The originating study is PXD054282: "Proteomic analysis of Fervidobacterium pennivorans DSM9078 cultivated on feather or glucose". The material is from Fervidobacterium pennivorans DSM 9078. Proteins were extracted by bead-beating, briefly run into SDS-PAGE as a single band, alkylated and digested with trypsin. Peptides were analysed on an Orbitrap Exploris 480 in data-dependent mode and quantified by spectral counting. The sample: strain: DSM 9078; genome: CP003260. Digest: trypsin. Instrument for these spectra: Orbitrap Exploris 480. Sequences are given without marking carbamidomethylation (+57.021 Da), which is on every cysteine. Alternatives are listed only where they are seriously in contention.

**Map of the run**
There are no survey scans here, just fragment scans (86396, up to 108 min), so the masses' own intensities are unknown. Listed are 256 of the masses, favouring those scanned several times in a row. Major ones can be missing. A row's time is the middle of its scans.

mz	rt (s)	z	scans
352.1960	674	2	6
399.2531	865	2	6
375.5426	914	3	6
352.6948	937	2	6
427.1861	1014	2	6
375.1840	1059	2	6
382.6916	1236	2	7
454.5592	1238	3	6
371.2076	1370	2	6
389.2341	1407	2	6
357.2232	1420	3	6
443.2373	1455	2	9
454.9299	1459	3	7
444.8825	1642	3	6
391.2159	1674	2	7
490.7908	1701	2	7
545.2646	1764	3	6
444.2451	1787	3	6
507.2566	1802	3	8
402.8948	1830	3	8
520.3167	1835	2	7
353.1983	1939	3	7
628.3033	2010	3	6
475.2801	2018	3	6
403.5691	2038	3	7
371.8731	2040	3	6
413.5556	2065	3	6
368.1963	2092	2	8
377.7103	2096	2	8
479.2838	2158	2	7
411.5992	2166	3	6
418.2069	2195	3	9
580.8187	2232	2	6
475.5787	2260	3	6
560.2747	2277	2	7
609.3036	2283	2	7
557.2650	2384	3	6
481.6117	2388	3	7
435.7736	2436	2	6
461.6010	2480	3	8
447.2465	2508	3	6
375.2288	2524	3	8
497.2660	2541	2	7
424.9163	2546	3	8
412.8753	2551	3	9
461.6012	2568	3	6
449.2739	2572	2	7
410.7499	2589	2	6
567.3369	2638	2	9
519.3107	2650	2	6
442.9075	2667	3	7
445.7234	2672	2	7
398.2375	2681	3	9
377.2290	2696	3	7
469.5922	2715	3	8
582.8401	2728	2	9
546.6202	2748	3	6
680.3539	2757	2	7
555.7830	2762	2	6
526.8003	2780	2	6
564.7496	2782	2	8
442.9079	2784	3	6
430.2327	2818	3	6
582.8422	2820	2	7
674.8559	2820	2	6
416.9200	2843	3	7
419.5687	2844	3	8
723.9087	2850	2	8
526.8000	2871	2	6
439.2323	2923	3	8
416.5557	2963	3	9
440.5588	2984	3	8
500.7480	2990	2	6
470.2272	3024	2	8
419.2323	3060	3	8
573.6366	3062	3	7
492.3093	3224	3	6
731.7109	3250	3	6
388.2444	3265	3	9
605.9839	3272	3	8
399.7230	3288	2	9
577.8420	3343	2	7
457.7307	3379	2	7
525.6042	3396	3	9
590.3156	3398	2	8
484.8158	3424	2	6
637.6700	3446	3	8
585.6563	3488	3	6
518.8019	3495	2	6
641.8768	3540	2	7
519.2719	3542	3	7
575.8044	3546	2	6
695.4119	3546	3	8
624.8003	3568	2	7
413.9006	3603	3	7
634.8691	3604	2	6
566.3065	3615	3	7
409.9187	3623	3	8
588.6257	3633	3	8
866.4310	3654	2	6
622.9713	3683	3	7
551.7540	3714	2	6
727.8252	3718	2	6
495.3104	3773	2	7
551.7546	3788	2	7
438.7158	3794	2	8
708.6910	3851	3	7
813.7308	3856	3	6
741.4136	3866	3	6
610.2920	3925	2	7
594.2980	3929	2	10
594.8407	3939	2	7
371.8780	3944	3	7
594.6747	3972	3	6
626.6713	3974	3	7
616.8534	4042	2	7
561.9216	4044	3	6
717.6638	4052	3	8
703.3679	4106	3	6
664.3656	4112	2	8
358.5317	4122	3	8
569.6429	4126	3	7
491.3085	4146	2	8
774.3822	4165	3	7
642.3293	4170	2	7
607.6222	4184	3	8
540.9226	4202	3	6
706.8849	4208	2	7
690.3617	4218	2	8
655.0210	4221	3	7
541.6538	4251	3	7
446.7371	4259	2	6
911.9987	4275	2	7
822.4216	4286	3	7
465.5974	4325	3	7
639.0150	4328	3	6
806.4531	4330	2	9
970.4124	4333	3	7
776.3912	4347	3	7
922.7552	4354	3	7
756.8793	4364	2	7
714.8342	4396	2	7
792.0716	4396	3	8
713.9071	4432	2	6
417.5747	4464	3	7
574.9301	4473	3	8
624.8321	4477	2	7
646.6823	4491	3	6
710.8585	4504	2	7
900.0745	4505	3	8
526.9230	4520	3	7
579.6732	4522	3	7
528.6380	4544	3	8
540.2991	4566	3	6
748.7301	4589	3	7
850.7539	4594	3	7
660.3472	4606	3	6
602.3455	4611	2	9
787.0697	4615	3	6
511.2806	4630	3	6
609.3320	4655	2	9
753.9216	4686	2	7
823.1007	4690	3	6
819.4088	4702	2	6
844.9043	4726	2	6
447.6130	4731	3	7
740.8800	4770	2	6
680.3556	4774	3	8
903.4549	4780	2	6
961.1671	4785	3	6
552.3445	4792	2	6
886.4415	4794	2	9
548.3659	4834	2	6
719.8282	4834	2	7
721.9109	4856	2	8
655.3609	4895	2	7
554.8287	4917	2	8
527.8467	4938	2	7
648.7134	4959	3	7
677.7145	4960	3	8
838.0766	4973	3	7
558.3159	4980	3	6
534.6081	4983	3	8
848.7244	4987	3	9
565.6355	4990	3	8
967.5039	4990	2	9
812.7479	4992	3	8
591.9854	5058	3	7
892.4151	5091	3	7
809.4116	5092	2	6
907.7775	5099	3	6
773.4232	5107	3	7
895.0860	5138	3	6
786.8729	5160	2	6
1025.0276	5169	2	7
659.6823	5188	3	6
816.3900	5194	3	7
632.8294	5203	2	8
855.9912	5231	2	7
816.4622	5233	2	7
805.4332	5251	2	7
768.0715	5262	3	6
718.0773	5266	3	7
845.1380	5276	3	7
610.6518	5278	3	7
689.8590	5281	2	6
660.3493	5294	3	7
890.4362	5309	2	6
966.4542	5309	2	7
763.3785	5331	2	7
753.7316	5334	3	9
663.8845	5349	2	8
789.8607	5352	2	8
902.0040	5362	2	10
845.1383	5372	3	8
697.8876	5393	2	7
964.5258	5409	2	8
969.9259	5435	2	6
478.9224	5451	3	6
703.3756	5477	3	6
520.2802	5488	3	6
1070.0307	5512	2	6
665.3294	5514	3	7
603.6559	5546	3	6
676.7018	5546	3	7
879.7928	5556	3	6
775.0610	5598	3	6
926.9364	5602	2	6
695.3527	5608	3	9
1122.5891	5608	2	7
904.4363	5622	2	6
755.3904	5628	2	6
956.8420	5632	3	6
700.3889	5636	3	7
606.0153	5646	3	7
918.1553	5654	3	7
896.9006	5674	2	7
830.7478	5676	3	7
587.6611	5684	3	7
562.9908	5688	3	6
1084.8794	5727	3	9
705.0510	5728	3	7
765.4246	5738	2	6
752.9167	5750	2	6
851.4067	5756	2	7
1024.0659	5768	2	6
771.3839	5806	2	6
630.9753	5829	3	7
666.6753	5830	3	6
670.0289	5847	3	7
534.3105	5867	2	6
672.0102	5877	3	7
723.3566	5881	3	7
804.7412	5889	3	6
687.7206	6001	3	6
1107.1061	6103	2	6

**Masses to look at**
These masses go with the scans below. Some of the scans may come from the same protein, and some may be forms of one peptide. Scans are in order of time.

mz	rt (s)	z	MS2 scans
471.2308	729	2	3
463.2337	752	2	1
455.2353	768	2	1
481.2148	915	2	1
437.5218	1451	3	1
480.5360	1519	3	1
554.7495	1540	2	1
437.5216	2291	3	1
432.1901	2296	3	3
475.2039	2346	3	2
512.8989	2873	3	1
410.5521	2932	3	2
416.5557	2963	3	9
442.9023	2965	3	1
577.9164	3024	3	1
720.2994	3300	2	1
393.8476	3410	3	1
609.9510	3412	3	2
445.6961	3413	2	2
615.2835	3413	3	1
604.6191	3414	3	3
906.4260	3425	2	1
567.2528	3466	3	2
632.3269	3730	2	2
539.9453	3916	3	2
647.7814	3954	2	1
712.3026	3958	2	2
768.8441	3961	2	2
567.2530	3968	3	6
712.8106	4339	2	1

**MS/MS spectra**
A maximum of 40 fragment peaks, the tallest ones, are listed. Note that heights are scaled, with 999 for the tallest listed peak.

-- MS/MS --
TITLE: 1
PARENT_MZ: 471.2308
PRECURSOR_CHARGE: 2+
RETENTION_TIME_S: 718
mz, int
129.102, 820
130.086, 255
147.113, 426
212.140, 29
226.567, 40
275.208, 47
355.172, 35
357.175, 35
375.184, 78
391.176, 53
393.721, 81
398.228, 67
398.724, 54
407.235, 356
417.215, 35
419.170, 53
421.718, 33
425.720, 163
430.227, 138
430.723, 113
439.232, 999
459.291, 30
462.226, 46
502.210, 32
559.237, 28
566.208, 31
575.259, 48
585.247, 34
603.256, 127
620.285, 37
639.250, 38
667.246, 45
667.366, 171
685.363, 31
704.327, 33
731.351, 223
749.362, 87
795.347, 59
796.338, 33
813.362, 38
Sequence: M[Oxidation]RDM[Oxidation]TKK
Certainty: 99%
Annotated peaks:
147.113,y1
275.208,y2
419.170,b3
566.208,b4
667.246,b5
795.347,b6
129.102,y1-H2O
130.086,y1-NH3
459.291,y4-CH4SO
355.172,b3-CH4SO
502.210,b4-CH4SO
603.256,b5-CH4SO
731.351,b6-CH4SO
391.176,a3
439.232,p-CH4SO++
462.226,p-H2O++

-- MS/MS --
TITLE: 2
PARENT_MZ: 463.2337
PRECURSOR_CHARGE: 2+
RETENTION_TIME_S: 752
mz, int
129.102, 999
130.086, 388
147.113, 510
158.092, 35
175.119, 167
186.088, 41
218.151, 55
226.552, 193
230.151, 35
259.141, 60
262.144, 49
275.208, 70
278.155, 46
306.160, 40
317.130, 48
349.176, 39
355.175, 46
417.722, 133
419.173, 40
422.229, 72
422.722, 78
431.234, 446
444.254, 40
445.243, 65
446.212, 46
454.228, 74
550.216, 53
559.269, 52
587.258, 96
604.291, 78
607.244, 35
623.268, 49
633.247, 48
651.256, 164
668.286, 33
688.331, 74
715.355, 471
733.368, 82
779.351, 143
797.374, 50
Against scan 1, this peptide measures about 15.99 Da lighter. The peaks in common include scan 1's b3, y1 and y2. Shifted by that mass: scan 1's b4 to 550.216, b5 to 651.256, b6 to 779.351.
Sequence: M[Oxidation]RDMTKK
Certainty: 95%
Annotated peaks:
147.113,y1
275.208,y2
419.173,b3
550.216,b4
651.256,b5
779.351,b6
129.102,y1-H2O
130.086,y1-NH3
355.175,b3-CH4SO
587.258,b5-CH4SO
633.247,b5-H2O
317.130,b5-H2O++
715.355,b6-CH4SO
623.268,a5
431.234,p-CH4SO++
454.228,p-H2O++

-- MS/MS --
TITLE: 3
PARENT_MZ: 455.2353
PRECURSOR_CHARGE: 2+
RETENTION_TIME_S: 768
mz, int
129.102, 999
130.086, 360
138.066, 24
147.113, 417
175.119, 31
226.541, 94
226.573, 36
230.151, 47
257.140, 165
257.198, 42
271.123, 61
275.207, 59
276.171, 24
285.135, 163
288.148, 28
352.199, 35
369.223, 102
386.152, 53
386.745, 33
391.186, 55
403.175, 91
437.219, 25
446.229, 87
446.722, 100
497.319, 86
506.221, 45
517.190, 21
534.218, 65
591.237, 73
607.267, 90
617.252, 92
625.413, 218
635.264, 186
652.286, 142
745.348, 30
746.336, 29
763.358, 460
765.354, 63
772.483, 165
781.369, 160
Compared with scan 2, the neutral mass is about 16.00 Da lighter. Recurring here: scan 2's y1 and y2. Moved by the same mass: that scan's b3 to 403.175, b4 to 534.218, b5 to 635.264, b6 to 763.358.
Sequence: MRDMTKK
Certainty: 99%
Annotated peaks:
147.113,y1
275.207,y2
288.148,b2
403.175,b3
534.218,b4
635.264,b5
763.358,b6
129.102,y1-H2O
130.086,y1-NH3
257.198,y2-H2O
271.123,b2-NH3
386.152,b3-NH3
517.190,b4-NH3
617.252,b5-H2O
745.348,b6-H2O
746.336,b6-NH3
506.221,a4
607.267,a5
446.229,p-H2O++
446.722,p-NH3++
230.151,TK internal
Further peaks fit a co-eluting peptide: HFKKPPR, 2+, precursor 455.27. Ions: y1 175.119, b2 285.135, y3 369.223, y4 497.319, y5 625.413, y6 772.483

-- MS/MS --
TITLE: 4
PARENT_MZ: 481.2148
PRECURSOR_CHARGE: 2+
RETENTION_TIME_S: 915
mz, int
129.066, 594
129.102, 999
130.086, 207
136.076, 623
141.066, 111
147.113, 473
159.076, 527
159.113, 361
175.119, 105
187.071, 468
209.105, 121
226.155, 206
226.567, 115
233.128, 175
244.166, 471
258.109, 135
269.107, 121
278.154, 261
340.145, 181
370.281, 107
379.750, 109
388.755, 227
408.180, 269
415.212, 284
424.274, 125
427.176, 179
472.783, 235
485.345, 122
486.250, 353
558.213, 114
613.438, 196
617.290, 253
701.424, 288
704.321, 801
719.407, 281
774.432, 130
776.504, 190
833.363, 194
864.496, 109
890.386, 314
Sequence: AGESMAHMK
Certainty: 99%
Annotated peaks:
147.113,y1
278.154,y2
415.212,y3
486.250,y4
617.290,y5
704.321,y6
833.363,y7
890.386,y8
129.066,b2
258.109,b3
129.102,y1-H2O
130.086,y1-NH3
408.180,y7-H2O++
340.145,MAH internal
427.176,SMAH internal

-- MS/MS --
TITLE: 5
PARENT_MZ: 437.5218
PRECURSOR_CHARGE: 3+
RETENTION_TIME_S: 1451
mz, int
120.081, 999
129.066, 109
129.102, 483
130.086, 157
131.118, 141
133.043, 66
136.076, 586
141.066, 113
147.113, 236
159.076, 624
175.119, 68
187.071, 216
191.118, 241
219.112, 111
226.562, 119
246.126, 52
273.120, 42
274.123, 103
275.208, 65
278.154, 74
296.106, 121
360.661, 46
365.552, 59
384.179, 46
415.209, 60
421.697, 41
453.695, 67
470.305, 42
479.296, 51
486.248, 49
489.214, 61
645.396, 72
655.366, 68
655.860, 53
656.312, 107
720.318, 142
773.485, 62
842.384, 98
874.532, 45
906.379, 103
Compared with scan 4, this peptide measures about 349.13 Da heavier. Shared peaks include scan 4's y1, y2, y3 and y4.
Sequence: DAFAGESM[Oxidation]AHMK
Certainty: 99%
Annotated peaks:
147.113,y1
278.154,y2
415.209,y3
486.248,y4
720.318,y6
360.661,y6++
906.379,y8
453.695,y8++
489.214,y9++
187.071,b2
129.102,y1-H2O
130.086,y1-NH3
842.384,y8-CH4SO
421.697,y8-CH4SO++
159.076,a2
129.066,AG internal
191.118,AF-CO internal
219.112,AF internal
120.081,immonium F

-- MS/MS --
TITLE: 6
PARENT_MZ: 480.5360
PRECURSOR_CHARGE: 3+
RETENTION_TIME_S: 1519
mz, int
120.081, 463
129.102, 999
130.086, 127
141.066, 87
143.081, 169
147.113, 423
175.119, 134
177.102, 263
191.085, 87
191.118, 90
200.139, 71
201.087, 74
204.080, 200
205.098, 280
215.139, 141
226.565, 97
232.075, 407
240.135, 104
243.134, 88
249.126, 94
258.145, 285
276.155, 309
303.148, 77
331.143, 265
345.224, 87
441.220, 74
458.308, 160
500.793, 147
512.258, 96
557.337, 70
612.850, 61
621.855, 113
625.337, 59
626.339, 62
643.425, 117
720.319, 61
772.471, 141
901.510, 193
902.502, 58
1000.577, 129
Sequence: EDAFAGESM[Oxidation]AHMK
Certainty: 35%
Alternatives: EDAFAGESMAHM[Oxidation]K (confidence 10%); none of these (confidence 55%)
Same sequence; the site is what is uncertain.
Annotated peaks for the first candidate:
147.113,y1
720.319,y6
129.102,y1-H2O
130.086,y1-NH3
120.081,immonium F

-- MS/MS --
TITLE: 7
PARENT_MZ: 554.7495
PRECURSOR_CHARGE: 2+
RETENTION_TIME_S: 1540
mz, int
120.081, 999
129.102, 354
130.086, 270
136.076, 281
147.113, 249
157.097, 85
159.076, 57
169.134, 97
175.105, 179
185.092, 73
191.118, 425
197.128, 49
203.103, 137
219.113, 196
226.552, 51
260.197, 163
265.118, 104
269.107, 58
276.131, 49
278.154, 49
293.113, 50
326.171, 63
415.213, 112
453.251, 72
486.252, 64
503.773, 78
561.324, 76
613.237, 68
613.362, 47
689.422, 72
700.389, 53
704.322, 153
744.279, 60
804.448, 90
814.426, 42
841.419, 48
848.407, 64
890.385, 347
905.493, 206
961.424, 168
Relative to scan 4, this peptide measures about 147.07 Da heavier. Shared peaks include scan 4's y1, y2, y3, y4, y6 and y8. Shifted by that mass: that scan's b2 to 276.131 (b3 here).
Sequence: FAGESMAHMK
Certainty: 99%
Annotated peaks:
147.113,y1
278.154,y2
415.213,y3
486.252,y4
704.322,y6
890.385,y8
961.424,y9
219.113,b2
276.131,b3
129.102,y1-H2O
130.086,y1-NH3
191.118,a2
269.107,HM internal
120.081,immonium F

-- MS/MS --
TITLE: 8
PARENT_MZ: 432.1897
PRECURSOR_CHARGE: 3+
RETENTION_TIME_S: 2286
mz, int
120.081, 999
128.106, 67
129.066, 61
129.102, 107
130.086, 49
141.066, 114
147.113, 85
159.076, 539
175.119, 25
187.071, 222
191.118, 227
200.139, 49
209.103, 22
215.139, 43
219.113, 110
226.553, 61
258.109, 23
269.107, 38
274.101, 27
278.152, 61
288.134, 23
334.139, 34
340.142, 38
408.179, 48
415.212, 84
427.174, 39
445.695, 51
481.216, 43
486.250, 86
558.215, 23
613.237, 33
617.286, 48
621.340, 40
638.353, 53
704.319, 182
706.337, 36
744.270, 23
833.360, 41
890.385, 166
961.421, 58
Compared with scan 5, this peptide measures about 16.00 Da lighter. The peaks in common include that scan's b2, y1, y2, y3 and y4. Shifted by that mass, divided by the ion's charge: scan 5's y6 to 704.319, y8 to 890.385, y8++ to 445.695, y9++ to 481.216.
Sequence: DAFAGESMAHMK
Certainty: 99%
Annotated peaks:
147.113,y1
278.152,y2
415.212,y3
486.250,y4
617.286,y5
704.319,y6
833.360,y7
890.385,y8
445.695,y8++
961.421,y9
481.216,y9++
187.071,b2
334.139,b3
129.102,y1-H2O
130.086,y1-NH3
408.179,y7-H2O++
159.076,a2
129.066,AG internal
191.118,AF-CO internal
209.103,AH internal
219.113,AF internal
258.109,AGE internal
269.107,HM internal
274.101,GES internal
340.142,MAH internal
427.174,SMAH internal
120.081,immonium F

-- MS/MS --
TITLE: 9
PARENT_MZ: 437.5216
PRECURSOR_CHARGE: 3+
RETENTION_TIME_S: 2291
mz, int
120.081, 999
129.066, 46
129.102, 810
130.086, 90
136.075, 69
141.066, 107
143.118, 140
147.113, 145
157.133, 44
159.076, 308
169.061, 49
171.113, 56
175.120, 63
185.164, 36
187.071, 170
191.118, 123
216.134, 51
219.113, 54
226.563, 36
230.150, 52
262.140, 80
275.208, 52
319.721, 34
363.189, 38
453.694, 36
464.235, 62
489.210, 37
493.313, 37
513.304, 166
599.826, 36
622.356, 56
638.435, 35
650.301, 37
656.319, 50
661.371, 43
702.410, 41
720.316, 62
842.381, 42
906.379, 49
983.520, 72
Same precursor as scan 5, but 14 min later. Shared peaks include that scan's b2, y1, y6, y8, y8++ and y9++.
Sequence: DAFAGESM[Oxidation]AHMK
Certainty: 55%
Alternatives: DAFAGESMAHM[Oxidation]K (confidence 15%); none of these (confidence 30%)
Same sequence; the site is what is uncertain.
Annotated peaks for the first candidate:
147.113,y1
720.316,y6
906.379,y8
453.694,y8++
489.210,y9++
187.071,b2
129.102,y1-H2O
130.086,y1-NH3
656.319,y6-CH4SO
842.381,y8-CH4SO
169.061,b2-H2O
159.076,a2
129.066,AG internal
191.118,AF-CO internal
219.113,AF internal
120.081,immonium F

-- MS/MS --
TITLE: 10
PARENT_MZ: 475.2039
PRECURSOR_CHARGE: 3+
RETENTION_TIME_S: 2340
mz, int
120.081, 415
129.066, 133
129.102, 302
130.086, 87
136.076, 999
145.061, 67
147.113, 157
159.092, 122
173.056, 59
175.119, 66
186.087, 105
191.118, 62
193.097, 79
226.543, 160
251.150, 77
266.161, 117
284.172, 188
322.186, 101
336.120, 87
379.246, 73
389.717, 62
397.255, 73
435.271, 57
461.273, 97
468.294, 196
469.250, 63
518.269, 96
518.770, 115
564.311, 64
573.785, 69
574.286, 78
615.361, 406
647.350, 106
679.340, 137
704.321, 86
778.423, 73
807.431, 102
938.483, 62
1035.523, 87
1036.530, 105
Sequence: EDAFAGESMAHMK
Certainty: 55%
Alternatives: none of these (confidence 45%)
Annotated peaks:
147.113,y1
704.321,y6
129.102,y1-H2O
130.086,y1-NH3
120.081,immonium F

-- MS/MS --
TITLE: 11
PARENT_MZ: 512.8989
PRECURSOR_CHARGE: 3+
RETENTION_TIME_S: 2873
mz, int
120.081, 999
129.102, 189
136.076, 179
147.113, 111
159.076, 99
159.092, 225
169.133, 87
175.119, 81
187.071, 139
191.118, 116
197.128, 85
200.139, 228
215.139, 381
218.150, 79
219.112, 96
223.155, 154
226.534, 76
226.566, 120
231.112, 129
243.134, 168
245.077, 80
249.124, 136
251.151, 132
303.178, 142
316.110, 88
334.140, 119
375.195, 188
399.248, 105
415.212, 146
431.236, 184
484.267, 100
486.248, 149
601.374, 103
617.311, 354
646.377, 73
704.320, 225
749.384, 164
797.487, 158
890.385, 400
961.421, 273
Compared with scan 8, the neutral mass is about 242.13 Da heavier. Recurring here: that scan's y1, y3, y4, y8 and y9.
Sequence: LEDAFAGESMAHMK
Certainty: 99%
Annotated peaks:
147.113,y1
415.212,y3
486.248,y4
890.385,y8
961.421,y9
243.134,b2
704.320,b7
129.102,y1-H2O
215.139,a2
159.076,DA-CO internal
187.071,DA internal
191.118,AF-CO internal
219.112,AF internal
245.077,ED internal
334.140,DAF internal
120.081,immonium F

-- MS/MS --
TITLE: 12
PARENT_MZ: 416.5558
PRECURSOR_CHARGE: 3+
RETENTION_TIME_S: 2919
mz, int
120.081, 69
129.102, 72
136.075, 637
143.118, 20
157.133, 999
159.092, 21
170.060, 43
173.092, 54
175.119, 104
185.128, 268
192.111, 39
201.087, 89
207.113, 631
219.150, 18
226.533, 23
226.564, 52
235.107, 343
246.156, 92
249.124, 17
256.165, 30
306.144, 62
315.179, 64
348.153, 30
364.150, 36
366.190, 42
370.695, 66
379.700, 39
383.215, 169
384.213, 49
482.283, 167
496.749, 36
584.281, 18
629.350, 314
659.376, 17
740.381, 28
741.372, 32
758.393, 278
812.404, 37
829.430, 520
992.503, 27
Sequence: AIAYAEFVHAR
Certainty: 99%
Annotated peaks:
175.119,y1
246.156,y2
383.215,y3
192.111,y3++
482.283,y4
629.350,y5
315.179,y5++
758.393,y6
379.700,y6++
829.430,y7
496.749,y8++
185.128,b2
256.165,b3
366.190,y3-NH3
740.381,y6-H2O
741.372,y6-NH3
370.695,y6-H2O++
812.404,y7-NH3
157.133,a2
173.092,AE-CO internal
201.087,AE internal
207.113,AY-CO internal
235.107,AY internal
306.144,AYA internal
348.153,AEF internal
364.150,YAE internal
120.081,immonium F
136.075,immonium Y

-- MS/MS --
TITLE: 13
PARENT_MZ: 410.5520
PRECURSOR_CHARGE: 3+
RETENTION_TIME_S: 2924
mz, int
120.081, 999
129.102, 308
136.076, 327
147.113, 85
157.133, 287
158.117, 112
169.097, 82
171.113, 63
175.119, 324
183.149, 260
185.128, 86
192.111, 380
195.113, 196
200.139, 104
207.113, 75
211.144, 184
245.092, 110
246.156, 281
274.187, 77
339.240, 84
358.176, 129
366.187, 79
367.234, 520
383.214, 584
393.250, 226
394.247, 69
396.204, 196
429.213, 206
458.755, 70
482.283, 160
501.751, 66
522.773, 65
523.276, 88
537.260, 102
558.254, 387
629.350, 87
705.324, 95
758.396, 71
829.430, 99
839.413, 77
Sequence: no peptide assigned

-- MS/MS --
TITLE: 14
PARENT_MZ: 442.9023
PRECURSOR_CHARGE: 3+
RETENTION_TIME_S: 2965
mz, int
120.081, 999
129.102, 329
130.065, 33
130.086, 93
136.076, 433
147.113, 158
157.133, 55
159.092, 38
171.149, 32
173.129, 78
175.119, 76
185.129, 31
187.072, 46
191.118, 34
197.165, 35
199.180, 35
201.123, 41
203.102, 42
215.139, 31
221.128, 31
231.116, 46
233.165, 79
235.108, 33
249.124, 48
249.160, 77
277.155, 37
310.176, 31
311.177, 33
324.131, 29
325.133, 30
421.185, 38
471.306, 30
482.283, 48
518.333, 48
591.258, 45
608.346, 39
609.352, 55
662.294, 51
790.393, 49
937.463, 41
Sequence: KYLIFADEAEK
Certainty: 75%
Alternatives: none of these (confidence 25%)
Annotated peaks:
147.113,y1
591.258,y5
662.294,y6
518.333,b4
129.102,y1-H2O
130.086,y1-NH3
187.072,AD internal
249.160,YL-CO internal
277.155,YL internal
120.081,immonium F
136.076,immonium Y

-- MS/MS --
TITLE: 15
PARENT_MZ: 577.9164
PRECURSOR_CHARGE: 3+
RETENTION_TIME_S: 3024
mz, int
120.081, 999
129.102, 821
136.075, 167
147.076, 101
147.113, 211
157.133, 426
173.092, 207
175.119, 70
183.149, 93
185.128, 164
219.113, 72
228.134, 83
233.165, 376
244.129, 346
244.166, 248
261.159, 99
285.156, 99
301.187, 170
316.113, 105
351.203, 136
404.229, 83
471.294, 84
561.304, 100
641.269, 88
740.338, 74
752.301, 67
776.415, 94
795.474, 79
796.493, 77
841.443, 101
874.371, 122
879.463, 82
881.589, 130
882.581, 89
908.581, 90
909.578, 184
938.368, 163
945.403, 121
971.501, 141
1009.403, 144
Sequence: FLEDAFAGESM[Dioxidation]AHM[Oxidation]K
Certainty: 35%
Alternatives: none of these (confidence 65%)
Annotated peaks:
147.113,y1
752.301,y6
938.368,y8
1009.403,y9
261.159,b2
129.102,y1-H2O
874.371,y8-CH4SO
945.403,y9-CH4SO
233.165,a2
316.113,EDA internal
120.081,immonium F

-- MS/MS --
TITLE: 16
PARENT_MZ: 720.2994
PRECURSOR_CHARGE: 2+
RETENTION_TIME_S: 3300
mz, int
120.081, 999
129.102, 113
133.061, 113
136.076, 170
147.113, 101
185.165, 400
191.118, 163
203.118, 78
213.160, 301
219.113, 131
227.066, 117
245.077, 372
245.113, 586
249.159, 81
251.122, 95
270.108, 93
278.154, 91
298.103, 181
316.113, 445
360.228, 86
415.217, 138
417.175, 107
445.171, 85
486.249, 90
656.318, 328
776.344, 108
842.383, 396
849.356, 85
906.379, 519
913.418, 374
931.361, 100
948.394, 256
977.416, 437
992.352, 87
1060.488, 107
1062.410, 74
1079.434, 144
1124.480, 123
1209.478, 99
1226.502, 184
Against scan 5, this peptide measures about 129.04 Da heavier. Shared peaks include scan 5's y1, y2, y3, y4 and y8. Shifted by that mass: scan 5's b2 to 316.113 (b3 here), y6 to 849.356 (y7 here).
Sequence: EDAFAGESM[Oxidation]AHMK
Certainty: 99%
Annotated peaks:
147.113,y1
278.154,y2
415.217,y3
486.249,y4
849.356,y7
906.379,y8
977.416,y9
1124.480,y10
245.077,b2
316.113,b3
129.102,y1-H2O
656.318,y6-CH4SO
842.383,y8-CH4SO
913.418,y9-CH4SO
1060.488,y10-CH4SO
227.066,b2-H2O
298.103,b3-H2O
445.171,b4-H2O
191.118,AF-CO internal
219.113,AF internal
120.081,immonium F

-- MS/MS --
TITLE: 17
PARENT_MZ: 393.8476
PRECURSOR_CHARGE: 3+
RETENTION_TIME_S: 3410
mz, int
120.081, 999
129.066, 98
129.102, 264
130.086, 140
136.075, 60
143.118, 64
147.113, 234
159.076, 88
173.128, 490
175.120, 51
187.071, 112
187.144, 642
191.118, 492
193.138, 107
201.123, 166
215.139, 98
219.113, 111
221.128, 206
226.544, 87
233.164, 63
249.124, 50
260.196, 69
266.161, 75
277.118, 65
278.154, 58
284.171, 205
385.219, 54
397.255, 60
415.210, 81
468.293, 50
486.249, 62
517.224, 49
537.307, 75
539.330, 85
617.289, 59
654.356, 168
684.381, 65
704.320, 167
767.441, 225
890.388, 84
Against scan 7, this peptide measures about 71.04 Da heavier. Recurring here: scan 7's y1, y2, y3, y4, y6 and y8.
Sequence: AFAGESMAHMK
Certainty: 99%
Annotated peaks:
147.113,y1
278.154,y2
415.210,y3
486.249,y4
617.289,y5
704.320,y6
890.388,y8
219.113,b2
129.102,y1-H2O
130.086,y1-NH3
191.118,a2
120.081,immonium F

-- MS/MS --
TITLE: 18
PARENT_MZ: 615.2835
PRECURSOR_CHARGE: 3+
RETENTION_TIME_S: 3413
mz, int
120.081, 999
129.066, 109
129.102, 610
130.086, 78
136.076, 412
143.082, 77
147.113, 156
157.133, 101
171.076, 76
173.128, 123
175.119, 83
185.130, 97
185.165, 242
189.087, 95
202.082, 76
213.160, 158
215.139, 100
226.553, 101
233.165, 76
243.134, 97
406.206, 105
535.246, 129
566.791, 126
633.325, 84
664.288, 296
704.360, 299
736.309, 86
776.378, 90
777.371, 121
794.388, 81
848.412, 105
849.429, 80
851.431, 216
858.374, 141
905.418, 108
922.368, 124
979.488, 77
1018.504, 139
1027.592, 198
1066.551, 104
Sequence: KFLEDAFAGESM[Oxidation]AHM[Oxidation]K
Certainty: 99%
Annotated peaks:
147.113,y1
736.309,y6
922.368,y8
858.374,y15++
633.325,b5
704.360,b6
851.431,b7
979.488,b9
129.102,y1-H2O
130.086,y1-NH3
120.081,immonium F

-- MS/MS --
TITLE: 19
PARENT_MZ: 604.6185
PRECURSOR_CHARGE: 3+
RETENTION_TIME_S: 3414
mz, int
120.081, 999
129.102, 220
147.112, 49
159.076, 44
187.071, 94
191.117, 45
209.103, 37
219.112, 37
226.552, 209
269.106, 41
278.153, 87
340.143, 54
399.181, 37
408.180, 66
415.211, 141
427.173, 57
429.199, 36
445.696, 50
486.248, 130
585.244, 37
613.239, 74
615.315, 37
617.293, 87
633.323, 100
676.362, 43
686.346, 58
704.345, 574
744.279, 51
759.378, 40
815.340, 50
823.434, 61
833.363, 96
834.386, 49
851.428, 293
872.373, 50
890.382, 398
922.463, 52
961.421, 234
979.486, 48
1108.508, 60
Relative to scan 18, this peptide measures about 31.99 Da lighter. The peaks in common include that scan's b5, b7, b9 and y1. Shifted by that mass: that scan's y8 to 890.382.
Sequence: KFLEDAFAGESMAHMK
Certainty: 99%
Annotated peaks:
147.112,y1
278.153,y2
415.211,y3
486.248,y4
617.293,y5
833.363,y7
890.382,y8
445.696,y8++
961.421,y9
633.323,b5
851.428,b7
922.463,b8
979.486,b9
129.102,y1-H2O
408.180,y7-H2O++
872.373,y8-H2O
615.315,b5-H2O
686.346,b6-H2O
823.434,a7
159.076,DA-CO internal
187.071,DA internal
191.117,AF-CO internal
209.103,AH internal
219.112,AF internal
269.106,HM internal
340.143,MAH internal
427.173,SMAH internal
429.199,LEDA internal
120.081,immonium F

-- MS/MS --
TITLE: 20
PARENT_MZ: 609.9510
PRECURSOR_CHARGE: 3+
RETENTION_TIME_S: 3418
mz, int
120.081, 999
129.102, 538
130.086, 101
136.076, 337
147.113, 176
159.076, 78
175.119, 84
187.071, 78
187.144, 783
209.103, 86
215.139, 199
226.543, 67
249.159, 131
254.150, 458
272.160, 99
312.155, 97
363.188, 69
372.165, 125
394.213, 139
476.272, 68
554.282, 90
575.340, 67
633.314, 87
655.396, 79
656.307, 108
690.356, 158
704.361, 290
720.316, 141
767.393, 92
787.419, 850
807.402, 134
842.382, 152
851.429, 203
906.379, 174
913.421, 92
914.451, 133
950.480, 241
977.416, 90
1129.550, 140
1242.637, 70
Against scan 18, this peptide measures about 16.00 Da lighter. Shared peaks include scan 18's b6, b7 and y1. Moved by the same mass: that scan's y6 to 720.316, y8 to 906.379.
Sequence: KFLEDAFAGESM[Oxidation]AHMK
Certainty: 65%
Alternatives: KFLEDAFAGESMAHM[Oxidation]K (confidence 25%)
Same sequence; the site is what is uncertain.
Annotated peaks for the first candidate:
147.113,y1
720.316,y6
906.379,y8
977.416,y9
704.361,b6
851.429,b7
129.102,y1-H2O
130.086,y1-NH3
842.382,y8-CH4SO
913.421,y9-CH4SO
120.081,immonium F

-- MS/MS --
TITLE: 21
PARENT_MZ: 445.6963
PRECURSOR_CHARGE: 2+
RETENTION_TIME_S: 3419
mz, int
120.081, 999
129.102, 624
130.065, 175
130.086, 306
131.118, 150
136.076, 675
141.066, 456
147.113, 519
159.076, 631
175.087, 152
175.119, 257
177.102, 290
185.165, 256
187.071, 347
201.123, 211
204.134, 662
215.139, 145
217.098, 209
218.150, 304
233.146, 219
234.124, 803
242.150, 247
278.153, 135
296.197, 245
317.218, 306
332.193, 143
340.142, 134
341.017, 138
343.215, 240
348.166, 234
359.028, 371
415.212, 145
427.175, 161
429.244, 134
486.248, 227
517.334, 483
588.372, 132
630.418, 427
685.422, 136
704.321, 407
Compared with scan 4, the neutral mass is about 71.04 Da lighter. The peaks in common include that scan's y1, y2, y3, y4 and y6. Shifted by that mass: scan 4's b3 to 187.071 (b2 here).
Sequence: GESMAHMK
Certainty: 99%
Annotated peaks:
147.113,y1
278.153,y2
415.212,y3
486.248,y4
704.321,y6
187.071,b2
129.102,y1-H2O
130.086,y1-NH3
159.076,a2
340.142,MAH internal
427.175,SMAH internal

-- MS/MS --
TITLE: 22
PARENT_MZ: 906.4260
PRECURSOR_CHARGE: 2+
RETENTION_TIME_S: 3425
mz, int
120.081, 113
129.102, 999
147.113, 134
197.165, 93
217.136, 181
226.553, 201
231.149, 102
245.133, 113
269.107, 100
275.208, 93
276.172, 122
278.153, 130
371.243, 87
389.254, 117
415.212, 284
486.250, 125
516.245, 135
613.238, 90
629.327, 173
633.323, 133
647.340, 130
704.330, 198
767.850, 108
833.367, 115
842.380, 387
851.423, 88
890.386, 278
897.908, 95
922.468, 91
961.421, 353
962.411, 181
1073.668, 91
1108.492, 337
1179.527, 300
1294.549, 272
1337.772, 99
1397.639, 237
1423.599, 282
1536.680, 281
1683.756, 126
The same neutral mass as scan 19, at another charge and at about the same time. Recurring here: that scan's b8, y1, y2, y3, y4, y7, y8 and y9.
Sequence: KFLEDAFAGESMAHMK
Certainty: 99%
Annotated peaks:
147.113,y1
278.153,y2
415.212,y3
486.250,y4
704.330,y6
833.367,y7
890.386,y8
961.421,y9
1108.492,y10
1179.527,y11
1294.549,y12
1423.599,y13
1536.680,y14
1683.756,y15
842.380,y15++
276.172,b2
389.254,b3
633.323,b5
851.423,b7
922.468,b8
1397.639,b13
767.850,b14++
129.102,y1-H2O
371.243,b3-H2O
897.908,p-NH3++
269.107,HM internal
120.081,immonium F

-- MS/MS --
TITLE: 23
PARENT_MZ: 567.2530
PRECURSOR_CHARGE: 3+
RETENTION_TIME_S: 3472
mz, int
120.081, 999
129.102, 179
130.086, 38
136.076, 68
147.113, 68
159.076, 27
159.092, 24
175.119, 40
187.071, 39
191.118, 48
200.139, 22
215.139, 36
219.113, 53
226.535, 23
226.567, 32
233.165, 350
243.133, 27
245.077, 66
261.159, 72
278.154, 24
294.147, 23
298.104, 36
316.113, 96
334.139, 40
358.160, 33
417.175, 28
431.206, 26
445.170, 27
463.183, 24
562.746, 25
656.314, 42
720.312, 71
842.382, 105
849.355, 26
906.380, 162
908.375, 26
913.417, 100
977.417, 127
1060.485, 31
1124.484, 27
Against scan 16, the neutral mass is about 260.15 Da heavier. The peaks in common include scan 16's y1, y7, y8, y9 and y10.
Sequence: FLEDAFAGESMAHM[Oxidation]K
Certainty: 90%
Alternatives: FLEDAFAGESM[Oxidation]AHMK (confidence 10%)
Same sequence; the site is what is uncertain.
Annotated peaks for the first candidate:
147.113,y1
294.147,y2
431.206,y3
720.312,y6
849.355,y7
906.380,y8
977.417,y9
1124.484,y10
562.746,y10++
261.159,b2
129.102,y1-H2O
130.086,y1-NH3
656.314,y6-CH4SO
842.382,y8-CH4SO
913.417,y9-CH4SO
1060.485,y10-CH4SO
233.165,a2
159.076,DA-CO internal
187.071,DA internal
191.118,AF-CO internal
215.139,LE-CO internal
219.113,AF internal
243.133,LE internal
245.077,ED internal
298.104,EDA-H2O internal
316.113,EDA internal
334.139,DAF internal
358.160,LED internal
463.183,EDAF internal
120.081,immonium F

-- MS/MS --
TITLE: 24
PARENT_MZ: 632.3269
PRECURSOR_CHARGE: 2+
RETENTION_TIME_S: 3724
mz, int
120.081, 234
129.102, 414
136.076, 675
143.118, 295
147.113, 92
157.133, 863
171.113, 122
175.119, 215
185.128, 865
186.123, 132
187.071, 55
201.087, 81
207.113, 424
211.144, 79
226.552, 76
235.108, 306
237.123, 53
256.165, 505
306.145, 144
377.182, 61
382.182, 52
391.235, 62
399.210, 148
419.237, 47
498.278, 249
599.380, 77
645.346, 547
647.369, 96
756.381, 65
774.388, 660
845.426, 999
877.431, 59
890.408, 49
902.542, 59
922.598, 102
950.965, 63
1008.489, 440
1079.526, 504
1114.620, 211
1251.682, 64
Relative to scan 12, the neutral mass is about 15.99 Da heavier. Shared peaks include that scan's b2, b3 and y1. Shifted by that mass: that scan's y3 to 399.210, y4 to 498.278, y5 to 645.346, y6 to 774.388, y7 to 845.426.
Sequence: AIAYAEFVH[Oxidation]AR
Certainty: 75%
Alternatives: none of these (confidence 25%)
Annotated peaks:
175.119,y1
399.210,y3
498.278,y4
645.346,y5
774.388,y6
845.426,y7
1008.489,y8
1079.526,y9
185.128,b2
256.165,b3
382.182,y3-NH3
756.381,y6-H2O
157.133,a2
201.087,AE internal
207.113,AY-CO internal
235.108,AY internal
306.145,AYA internal
120.081,immonium F
136.076,immonium Y

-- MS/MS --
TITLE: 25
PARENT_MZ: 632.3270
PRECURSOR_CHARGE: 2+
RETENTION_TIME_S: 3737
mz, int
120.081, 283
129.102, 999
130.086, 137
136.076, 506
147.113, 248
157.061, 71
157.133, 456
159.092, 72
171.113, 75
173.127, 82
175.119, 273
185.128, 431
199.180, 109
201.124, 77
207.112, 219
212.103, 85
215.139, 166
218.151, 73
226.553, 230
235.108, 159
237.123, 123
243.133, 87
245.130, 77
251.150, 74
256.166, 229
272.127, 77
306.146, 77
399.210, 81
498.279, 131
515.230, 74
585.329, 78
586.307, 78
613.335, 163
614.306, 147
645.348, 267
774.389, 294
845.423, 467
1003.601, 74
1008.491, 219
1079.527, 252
Relative to scan 12, this peptide measures about 15.99 Da heavier. The peaks in common include that scan's b2, b3 and y1. Shifted by that mass: that scan's y3 to 399.210, y4 to 498.279, y5 to 645.348, y6 to 774.389, y7 to 845.423.
Sequence: AIAYAEFVH[Oxidation]AR
Certainty: 70%
Alternatives: none of these (confidence 30%)
Annotated peaks:
175.119,y1
399.210,y3
498.279,y4
645.348,y5
774.389,y6
845.423,y7
1008.491,y8
1079.527,y9
185.128,b2
256.166,b3
157.133,a2
207.112,AY-CO internal
235.108,AY internal
306.146,AYA internal
120.081,immonium F
136.076,immonium Y

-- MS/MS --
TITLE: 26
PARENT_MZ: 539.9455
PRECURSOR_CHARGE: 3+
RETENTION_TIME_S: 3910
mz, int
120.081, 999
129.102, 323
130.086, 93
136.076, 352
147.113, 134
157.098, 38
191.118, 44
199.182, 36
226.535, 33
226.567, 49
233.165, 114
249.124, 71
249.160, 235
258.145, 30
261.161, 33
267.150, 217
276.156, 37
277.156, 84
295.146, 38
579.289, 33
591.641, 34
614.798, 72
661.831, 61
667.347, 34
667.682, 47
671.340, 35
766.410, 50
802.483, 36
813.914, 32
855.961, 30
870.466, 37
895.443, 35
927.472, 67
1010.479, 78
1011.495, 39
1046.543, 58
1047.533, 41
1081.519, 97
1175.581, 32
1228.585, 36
Sequence: YLIFADEAEKSGFK
Certainty: 99%
Annotated peaks:
147.113,y1
766.410,y7
1010.479,y9
1081.519,y10
1228.585,y11
614.798,y11++
671.340,y12++
277.156,b2
129.102,y1-H2O
130.086,y1-NH3
249.160,a2
233.165,IF-CO internal
258.145,EK internal
261.161,IF internal
120.081,immonium F
136.076,immonium Y

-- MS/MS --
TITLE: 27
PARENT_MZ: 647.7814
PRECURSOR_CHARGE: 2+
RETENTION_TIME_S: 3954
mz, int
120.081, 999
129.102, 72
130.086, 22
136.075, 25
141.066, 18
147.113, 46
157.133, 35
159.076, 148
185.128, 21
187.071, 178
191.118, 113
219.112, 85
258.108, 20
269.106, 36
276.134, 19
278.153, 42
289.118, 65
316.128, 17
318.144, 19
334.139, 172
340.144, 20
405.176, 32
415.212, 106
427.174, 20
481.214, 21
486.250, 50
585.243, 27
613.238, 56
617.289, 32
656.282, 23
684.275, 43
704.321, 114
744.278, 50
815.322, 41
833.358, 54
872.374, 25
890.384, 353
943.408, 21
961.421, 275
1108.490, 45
The same neutral mass as scan 8, in a different charge state, but 28 min later. The peaks in common include that scan's y3, y4, y5, y6, y7, y8, y9 and y9++.
Sequence: DAFAGESMAHMK
Certainty: 99%
Annotated peaks:
147.113,y1
278.153,y2
415.212,y3
486.250,y4
617.289,y5
704.321,y6
833.358,y7
890.384,y8
961.421,y9
481.214,y9++
1108.490,y10
187.071,b2
334.139,b3
405.176,b4
129.102,y1-H2O
130.086,y1-NH3
872.374,y8-H2O
943.408,y9-H2O
316.128,b3-H2O
159.076,a2
191.118,AF-CO internal
219.112,AF internal
258.108,AGE internal
269.106,HM internal
276.134,FAG internal
340.144,MAH internal
427.174,SMAH internal
120.081,immonium F

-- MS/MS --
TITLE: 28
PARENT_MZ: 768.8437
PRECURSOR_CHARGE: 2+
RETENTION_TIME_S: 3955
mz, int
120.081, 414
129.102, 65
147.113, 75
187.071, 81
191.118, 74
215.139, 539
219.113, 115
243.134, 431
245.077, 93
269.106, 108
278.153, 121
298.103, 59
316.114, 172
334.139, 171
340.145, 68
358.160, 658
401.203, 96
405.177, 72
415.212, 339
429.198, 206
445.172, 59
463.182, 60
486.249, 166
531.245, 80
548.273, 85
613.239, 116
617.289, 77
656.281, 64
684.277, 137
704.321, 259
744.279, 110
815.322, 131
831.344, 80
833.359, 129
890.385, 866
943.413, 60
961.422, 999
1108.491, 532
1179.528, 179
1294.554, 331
Same neutral mass as scan 11, in a different charge state, but 18 min later. Recurring here: scan 11's b2, b7, y1, y3, y4, y8 and y9.
Sequence: LEDAFAGESMAHMK
Certainty: 99%
Annotated peaks:
147.113,y1
278.153,y2
415.212,y3
486.249,y4
617.289,y5
890.385,y8
961.422,y9
1108.491,y10
1179.528,y11
1294.554,y12
243.134,b2
358.160,b3
429.198,b4
704.321,b7
833.359,b8
129.102,y1-H2O
943.413,y9-H2O
215.139,a2
401.203,a4
187.071,DA internal
191.118,AF-CO internal
219.113,AF internal
245.077,ED internal
269.106,HM internal
298.103,EDA-H2O internal
316.114,EDA internal
334.139,DAF internal
340.145,MAH internal
405.177,DAFA internal
463.182,EDAF internal
120.081,immonium F

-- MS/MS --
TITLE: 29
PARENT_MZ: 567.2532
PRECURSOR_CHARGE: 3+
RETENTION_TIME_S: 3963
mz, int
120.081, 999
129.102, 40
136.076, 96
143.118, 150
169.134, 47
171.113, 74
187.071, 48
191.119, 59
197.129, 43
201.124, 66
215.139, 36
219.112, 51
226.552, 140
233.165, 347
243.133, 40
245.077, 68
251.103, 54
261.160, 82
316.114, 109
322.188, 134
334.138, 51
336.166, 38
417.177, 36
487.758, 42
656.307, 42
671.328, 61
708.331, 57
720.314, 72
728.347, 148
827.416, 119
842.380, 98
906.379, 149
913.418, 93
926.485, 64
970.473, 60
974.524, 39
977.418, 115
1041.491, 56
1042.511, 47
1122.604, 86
Sequence: FLEDAFAGESMAHM[Oxidation]K
Certainty: 45%
Alternatives: FLEDAFAGESM[Oxidation]AHMK (confidence 40%)
Same sequence; the site is what is uncertain.
Annotated peaks for the first candidate:
720.314,y6
906.379,y8
977.418,y9
261.160,b2
129.102,y1-H2O
842.380,y8-CH4SO
913.418,y9-CH4SO
233.165,a2
187.071,DA internal
191.119,AF-CO internal
215.139,LE-CO internal
219.112,AF internal
243.133,LE internal
245.077,ED internal
316.114,EDA internal
334.138,DAF internal
120.081,immonium F

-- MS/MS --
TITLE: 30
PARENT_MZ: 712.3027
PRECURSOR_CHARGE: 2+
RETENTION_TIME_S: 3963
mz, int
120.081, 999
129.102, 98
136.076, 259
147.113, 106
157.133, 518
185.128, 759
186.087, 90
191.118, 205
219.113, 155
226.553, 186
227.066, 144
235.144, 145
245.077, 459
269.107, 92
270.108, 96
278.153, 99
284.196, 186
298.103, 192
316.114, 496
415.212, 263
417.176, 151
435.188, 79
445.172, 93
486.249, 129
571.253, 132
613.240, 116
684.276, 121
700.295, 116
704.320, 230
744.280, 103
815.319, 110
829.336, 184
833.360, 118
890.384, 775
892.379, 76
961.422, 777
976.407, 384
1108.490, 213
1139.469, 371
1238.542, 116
Against scan 16, the neutral mass is about 15.99 Da lighter. Shared peaks include that scan's b2, b3, y1, y2, y3 and y4. Moved by the same mass: that scan's y7 to 833.360, y8 to 890.384, y9 to 961.422, y10 to 1108.490.
Sequence: EDAFAGESMAHMK
Certainty: 99%
Annotated peaks:
147.113,y1
278.153,y2
415.212,y3
486.249,y4
704.320,y6
833.360,y7
890.384,y8
961.422,y9
1108.490,y10
245.077,b2
316.114,b3
129.102,y1-H2O
227.066,b2-H2O
298.103,b3-H2O
445.172,b4-H2O
191.118,AF-CO internal
219.113,AF internal
269.107,HM internal
120.081,immonium F

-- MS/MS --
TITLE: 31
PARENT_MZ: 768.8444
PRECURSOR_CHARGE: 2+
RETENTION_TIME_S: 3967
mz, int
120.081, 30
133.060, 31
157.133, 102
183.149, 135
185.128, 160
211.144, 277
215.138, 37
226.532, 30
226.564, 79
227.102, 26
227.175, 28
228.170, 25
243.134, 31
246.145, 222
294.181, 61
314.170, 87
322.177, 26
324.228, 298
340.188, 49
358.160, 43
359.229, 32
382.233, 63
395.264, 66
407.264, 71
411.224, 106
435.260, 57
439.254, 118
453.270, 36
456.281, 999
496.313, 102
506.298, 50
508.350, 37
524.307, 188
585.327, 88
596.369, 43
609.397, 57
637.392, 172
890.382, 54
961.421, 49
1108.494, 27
The same neutral mass as scan 11, at another charge, but 18 min later. Recurring here: scan 11's b2, y8 and y9.
Sequence: LEDAFAGESMAHMK
Certainty: 90%
Annotated peaks:
890.382,y8
961.421,y9
1108.494,y10
243.134,b2
358.160,b3
215.138,a2
120.081,immonium F

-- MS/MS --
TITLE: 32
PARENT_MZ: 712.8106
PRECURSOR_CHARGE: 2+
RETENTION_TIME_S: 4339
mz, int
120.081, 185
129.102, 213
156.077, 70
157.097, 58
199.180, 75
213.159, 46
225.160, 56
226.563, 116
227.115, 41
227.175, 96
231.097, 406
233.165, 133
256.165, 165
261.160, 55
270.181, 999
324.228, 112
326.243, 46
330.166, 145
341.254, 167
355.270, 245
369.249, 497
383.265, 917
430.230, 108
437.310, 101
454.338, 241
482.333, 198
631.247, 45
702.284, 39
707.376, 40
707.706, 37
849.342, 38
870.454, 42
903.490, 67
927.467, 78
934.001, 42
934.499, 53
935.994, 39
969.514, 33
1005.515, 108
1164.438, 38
Relative to scan 23, the neutral mass is about 275.13 Da lighter. The peaks in common include that scan's b2. Shifted by that mass: that scan's y3 to 156.077 (y1 here), y8 to 631.247 (y6 here), y9 to 702.284 (y7 here), y10 to 849.342 (y8 here).
Sequence: FLEDAFAGESMAH
Certainty: 80%
Alternatives: none of these (confidence 20%)
Annotated peaks:
156.077,y1
227.115,y2
631.247,y6
702.284,y7
849.342,y8
261.160,b2
233.165,a2
120.081,immonium F

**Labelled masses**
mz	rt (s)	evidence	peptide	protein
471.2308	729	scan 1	M[Oxidation]RDM[Oxidation]TKK	Rubrerythrin (H9UAW5)
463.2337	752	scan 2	M[Oxidation]RDMTKK	Rubrerythrin (H9UAW5)
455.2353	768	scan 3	MRDMTKK	Rubrerythrin (H9UAW5)
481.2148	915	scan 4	AGESMAHMK	Rubrerythrin (H9UAW5)
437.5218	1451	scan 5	DAFAGESM[Oxidation]AHMK	Rubrerythrin (H9UAW5)
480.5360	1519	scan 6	EDAFAGESM[Oxidation]AHMK (only a guess)	Rubrerythrin (H9UAW5), if the peptide is right
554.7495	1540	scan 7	FAGESMAHMK	Rubrerythrin (H9UAW5)
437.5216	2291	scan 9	DAFAGESM[Oxidation]AHMK (uncertain)	Rubrerythrin (H9UAW5), if the peptide is right
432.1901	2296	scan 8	DAFAGESMAHMK	Rubrerythrin (H9UAW5)
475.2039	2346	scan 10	EDAFAGESMAHMK (uncertain)	Rubrerythrin (H9UAW5), if the peptide is right
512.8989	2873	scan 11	LEDAFAGESMAHMK	Rubrerythrin (H9UAW5)
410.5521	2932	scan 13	unassigned	-
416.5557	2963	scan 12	AIAYAEFVHAR	Rubrerythrin (H9UAW5)
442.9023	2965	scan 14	KYLIFADEAEK (uncertain)	Rubrerythrin (H9UAW5), if the peptide is right
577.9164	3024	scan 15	FLEDAFAGESM[Dioxidation]AHM[Oxidation]K (only a guess)	Rubrerythrin (H9UAW5), if the peptide is right
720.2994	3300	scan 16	EDAFAGESM[Oxidation]AHMK	Rubrerythrin (H9UAW5)
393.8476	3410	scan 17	AFAGESMAHMK	Rubrerythrin (H9UAW5)
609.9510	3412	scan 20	KFLEDAFAGESM[Oxidation]AHMK (site uncertain)	Rubrerythrin (H9UAW5)
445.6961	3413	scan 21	GESMAHMK	Rubrerythrin (H9UAW5)
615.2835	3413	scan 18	KFLEDAFAGESM[Oxidation]AHM[Oxidation]K	Rubrerythrin (H9UAW5)
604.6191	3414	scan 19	KFLEDAFAGESMAHMK	Rubrerythrin (H9UAW5)
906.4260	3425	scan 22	KFLEDAFAGESMAHMK	Rubrerythrin (H9UAW5)
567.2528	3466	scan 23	FLEDAFAGESMAHM[Oxidation]K (site uncertain)	Rubrerythrin (H9UAW5)
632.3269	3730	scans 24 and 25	AIAYAEFVH[Oxidation]AR (uncertain)	Rubrerythrin (H9UAW5), if the peptide is right
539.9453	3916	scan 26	YLIFADEAEKSGFK	Rubrerythrin (H9UAW5)
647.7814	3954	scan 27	DAFAGESMAHMK	Rubrerythrin (H9UAW5)
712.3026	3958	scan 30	EDAFAGESMAHMK	Rubrerythrin (H9UAW5)
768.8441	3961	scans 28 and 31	LEDAFAGESMAHMK	Rubrerythrin (H9UAW5)
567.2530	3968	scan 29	FLEDAFAGESMAHM[Oxidation]K (site uncertain)	Rubrerythrin (H9UAW5)
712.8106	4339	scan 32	FLEDAFAGESMAH (uncertain)	Rubrerythrin (H9UAW5), if the peptide is right

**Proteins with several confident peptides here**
- Scans 1, 2, 3, 4, 5, 7, 8, 11, 12, 16, 17, 18, 19, 20, 21, 22, 23, 26, 27, 28, 29, 30 and 31: 12 peptides of Rubrerythrin (Ferpe_0520, H9UAW5). These scans cover residues 1-36 and 44-54 of its 167 residues. Scans 6, 9, 10, 14, 15, 24, 25 and 32 may belong here too.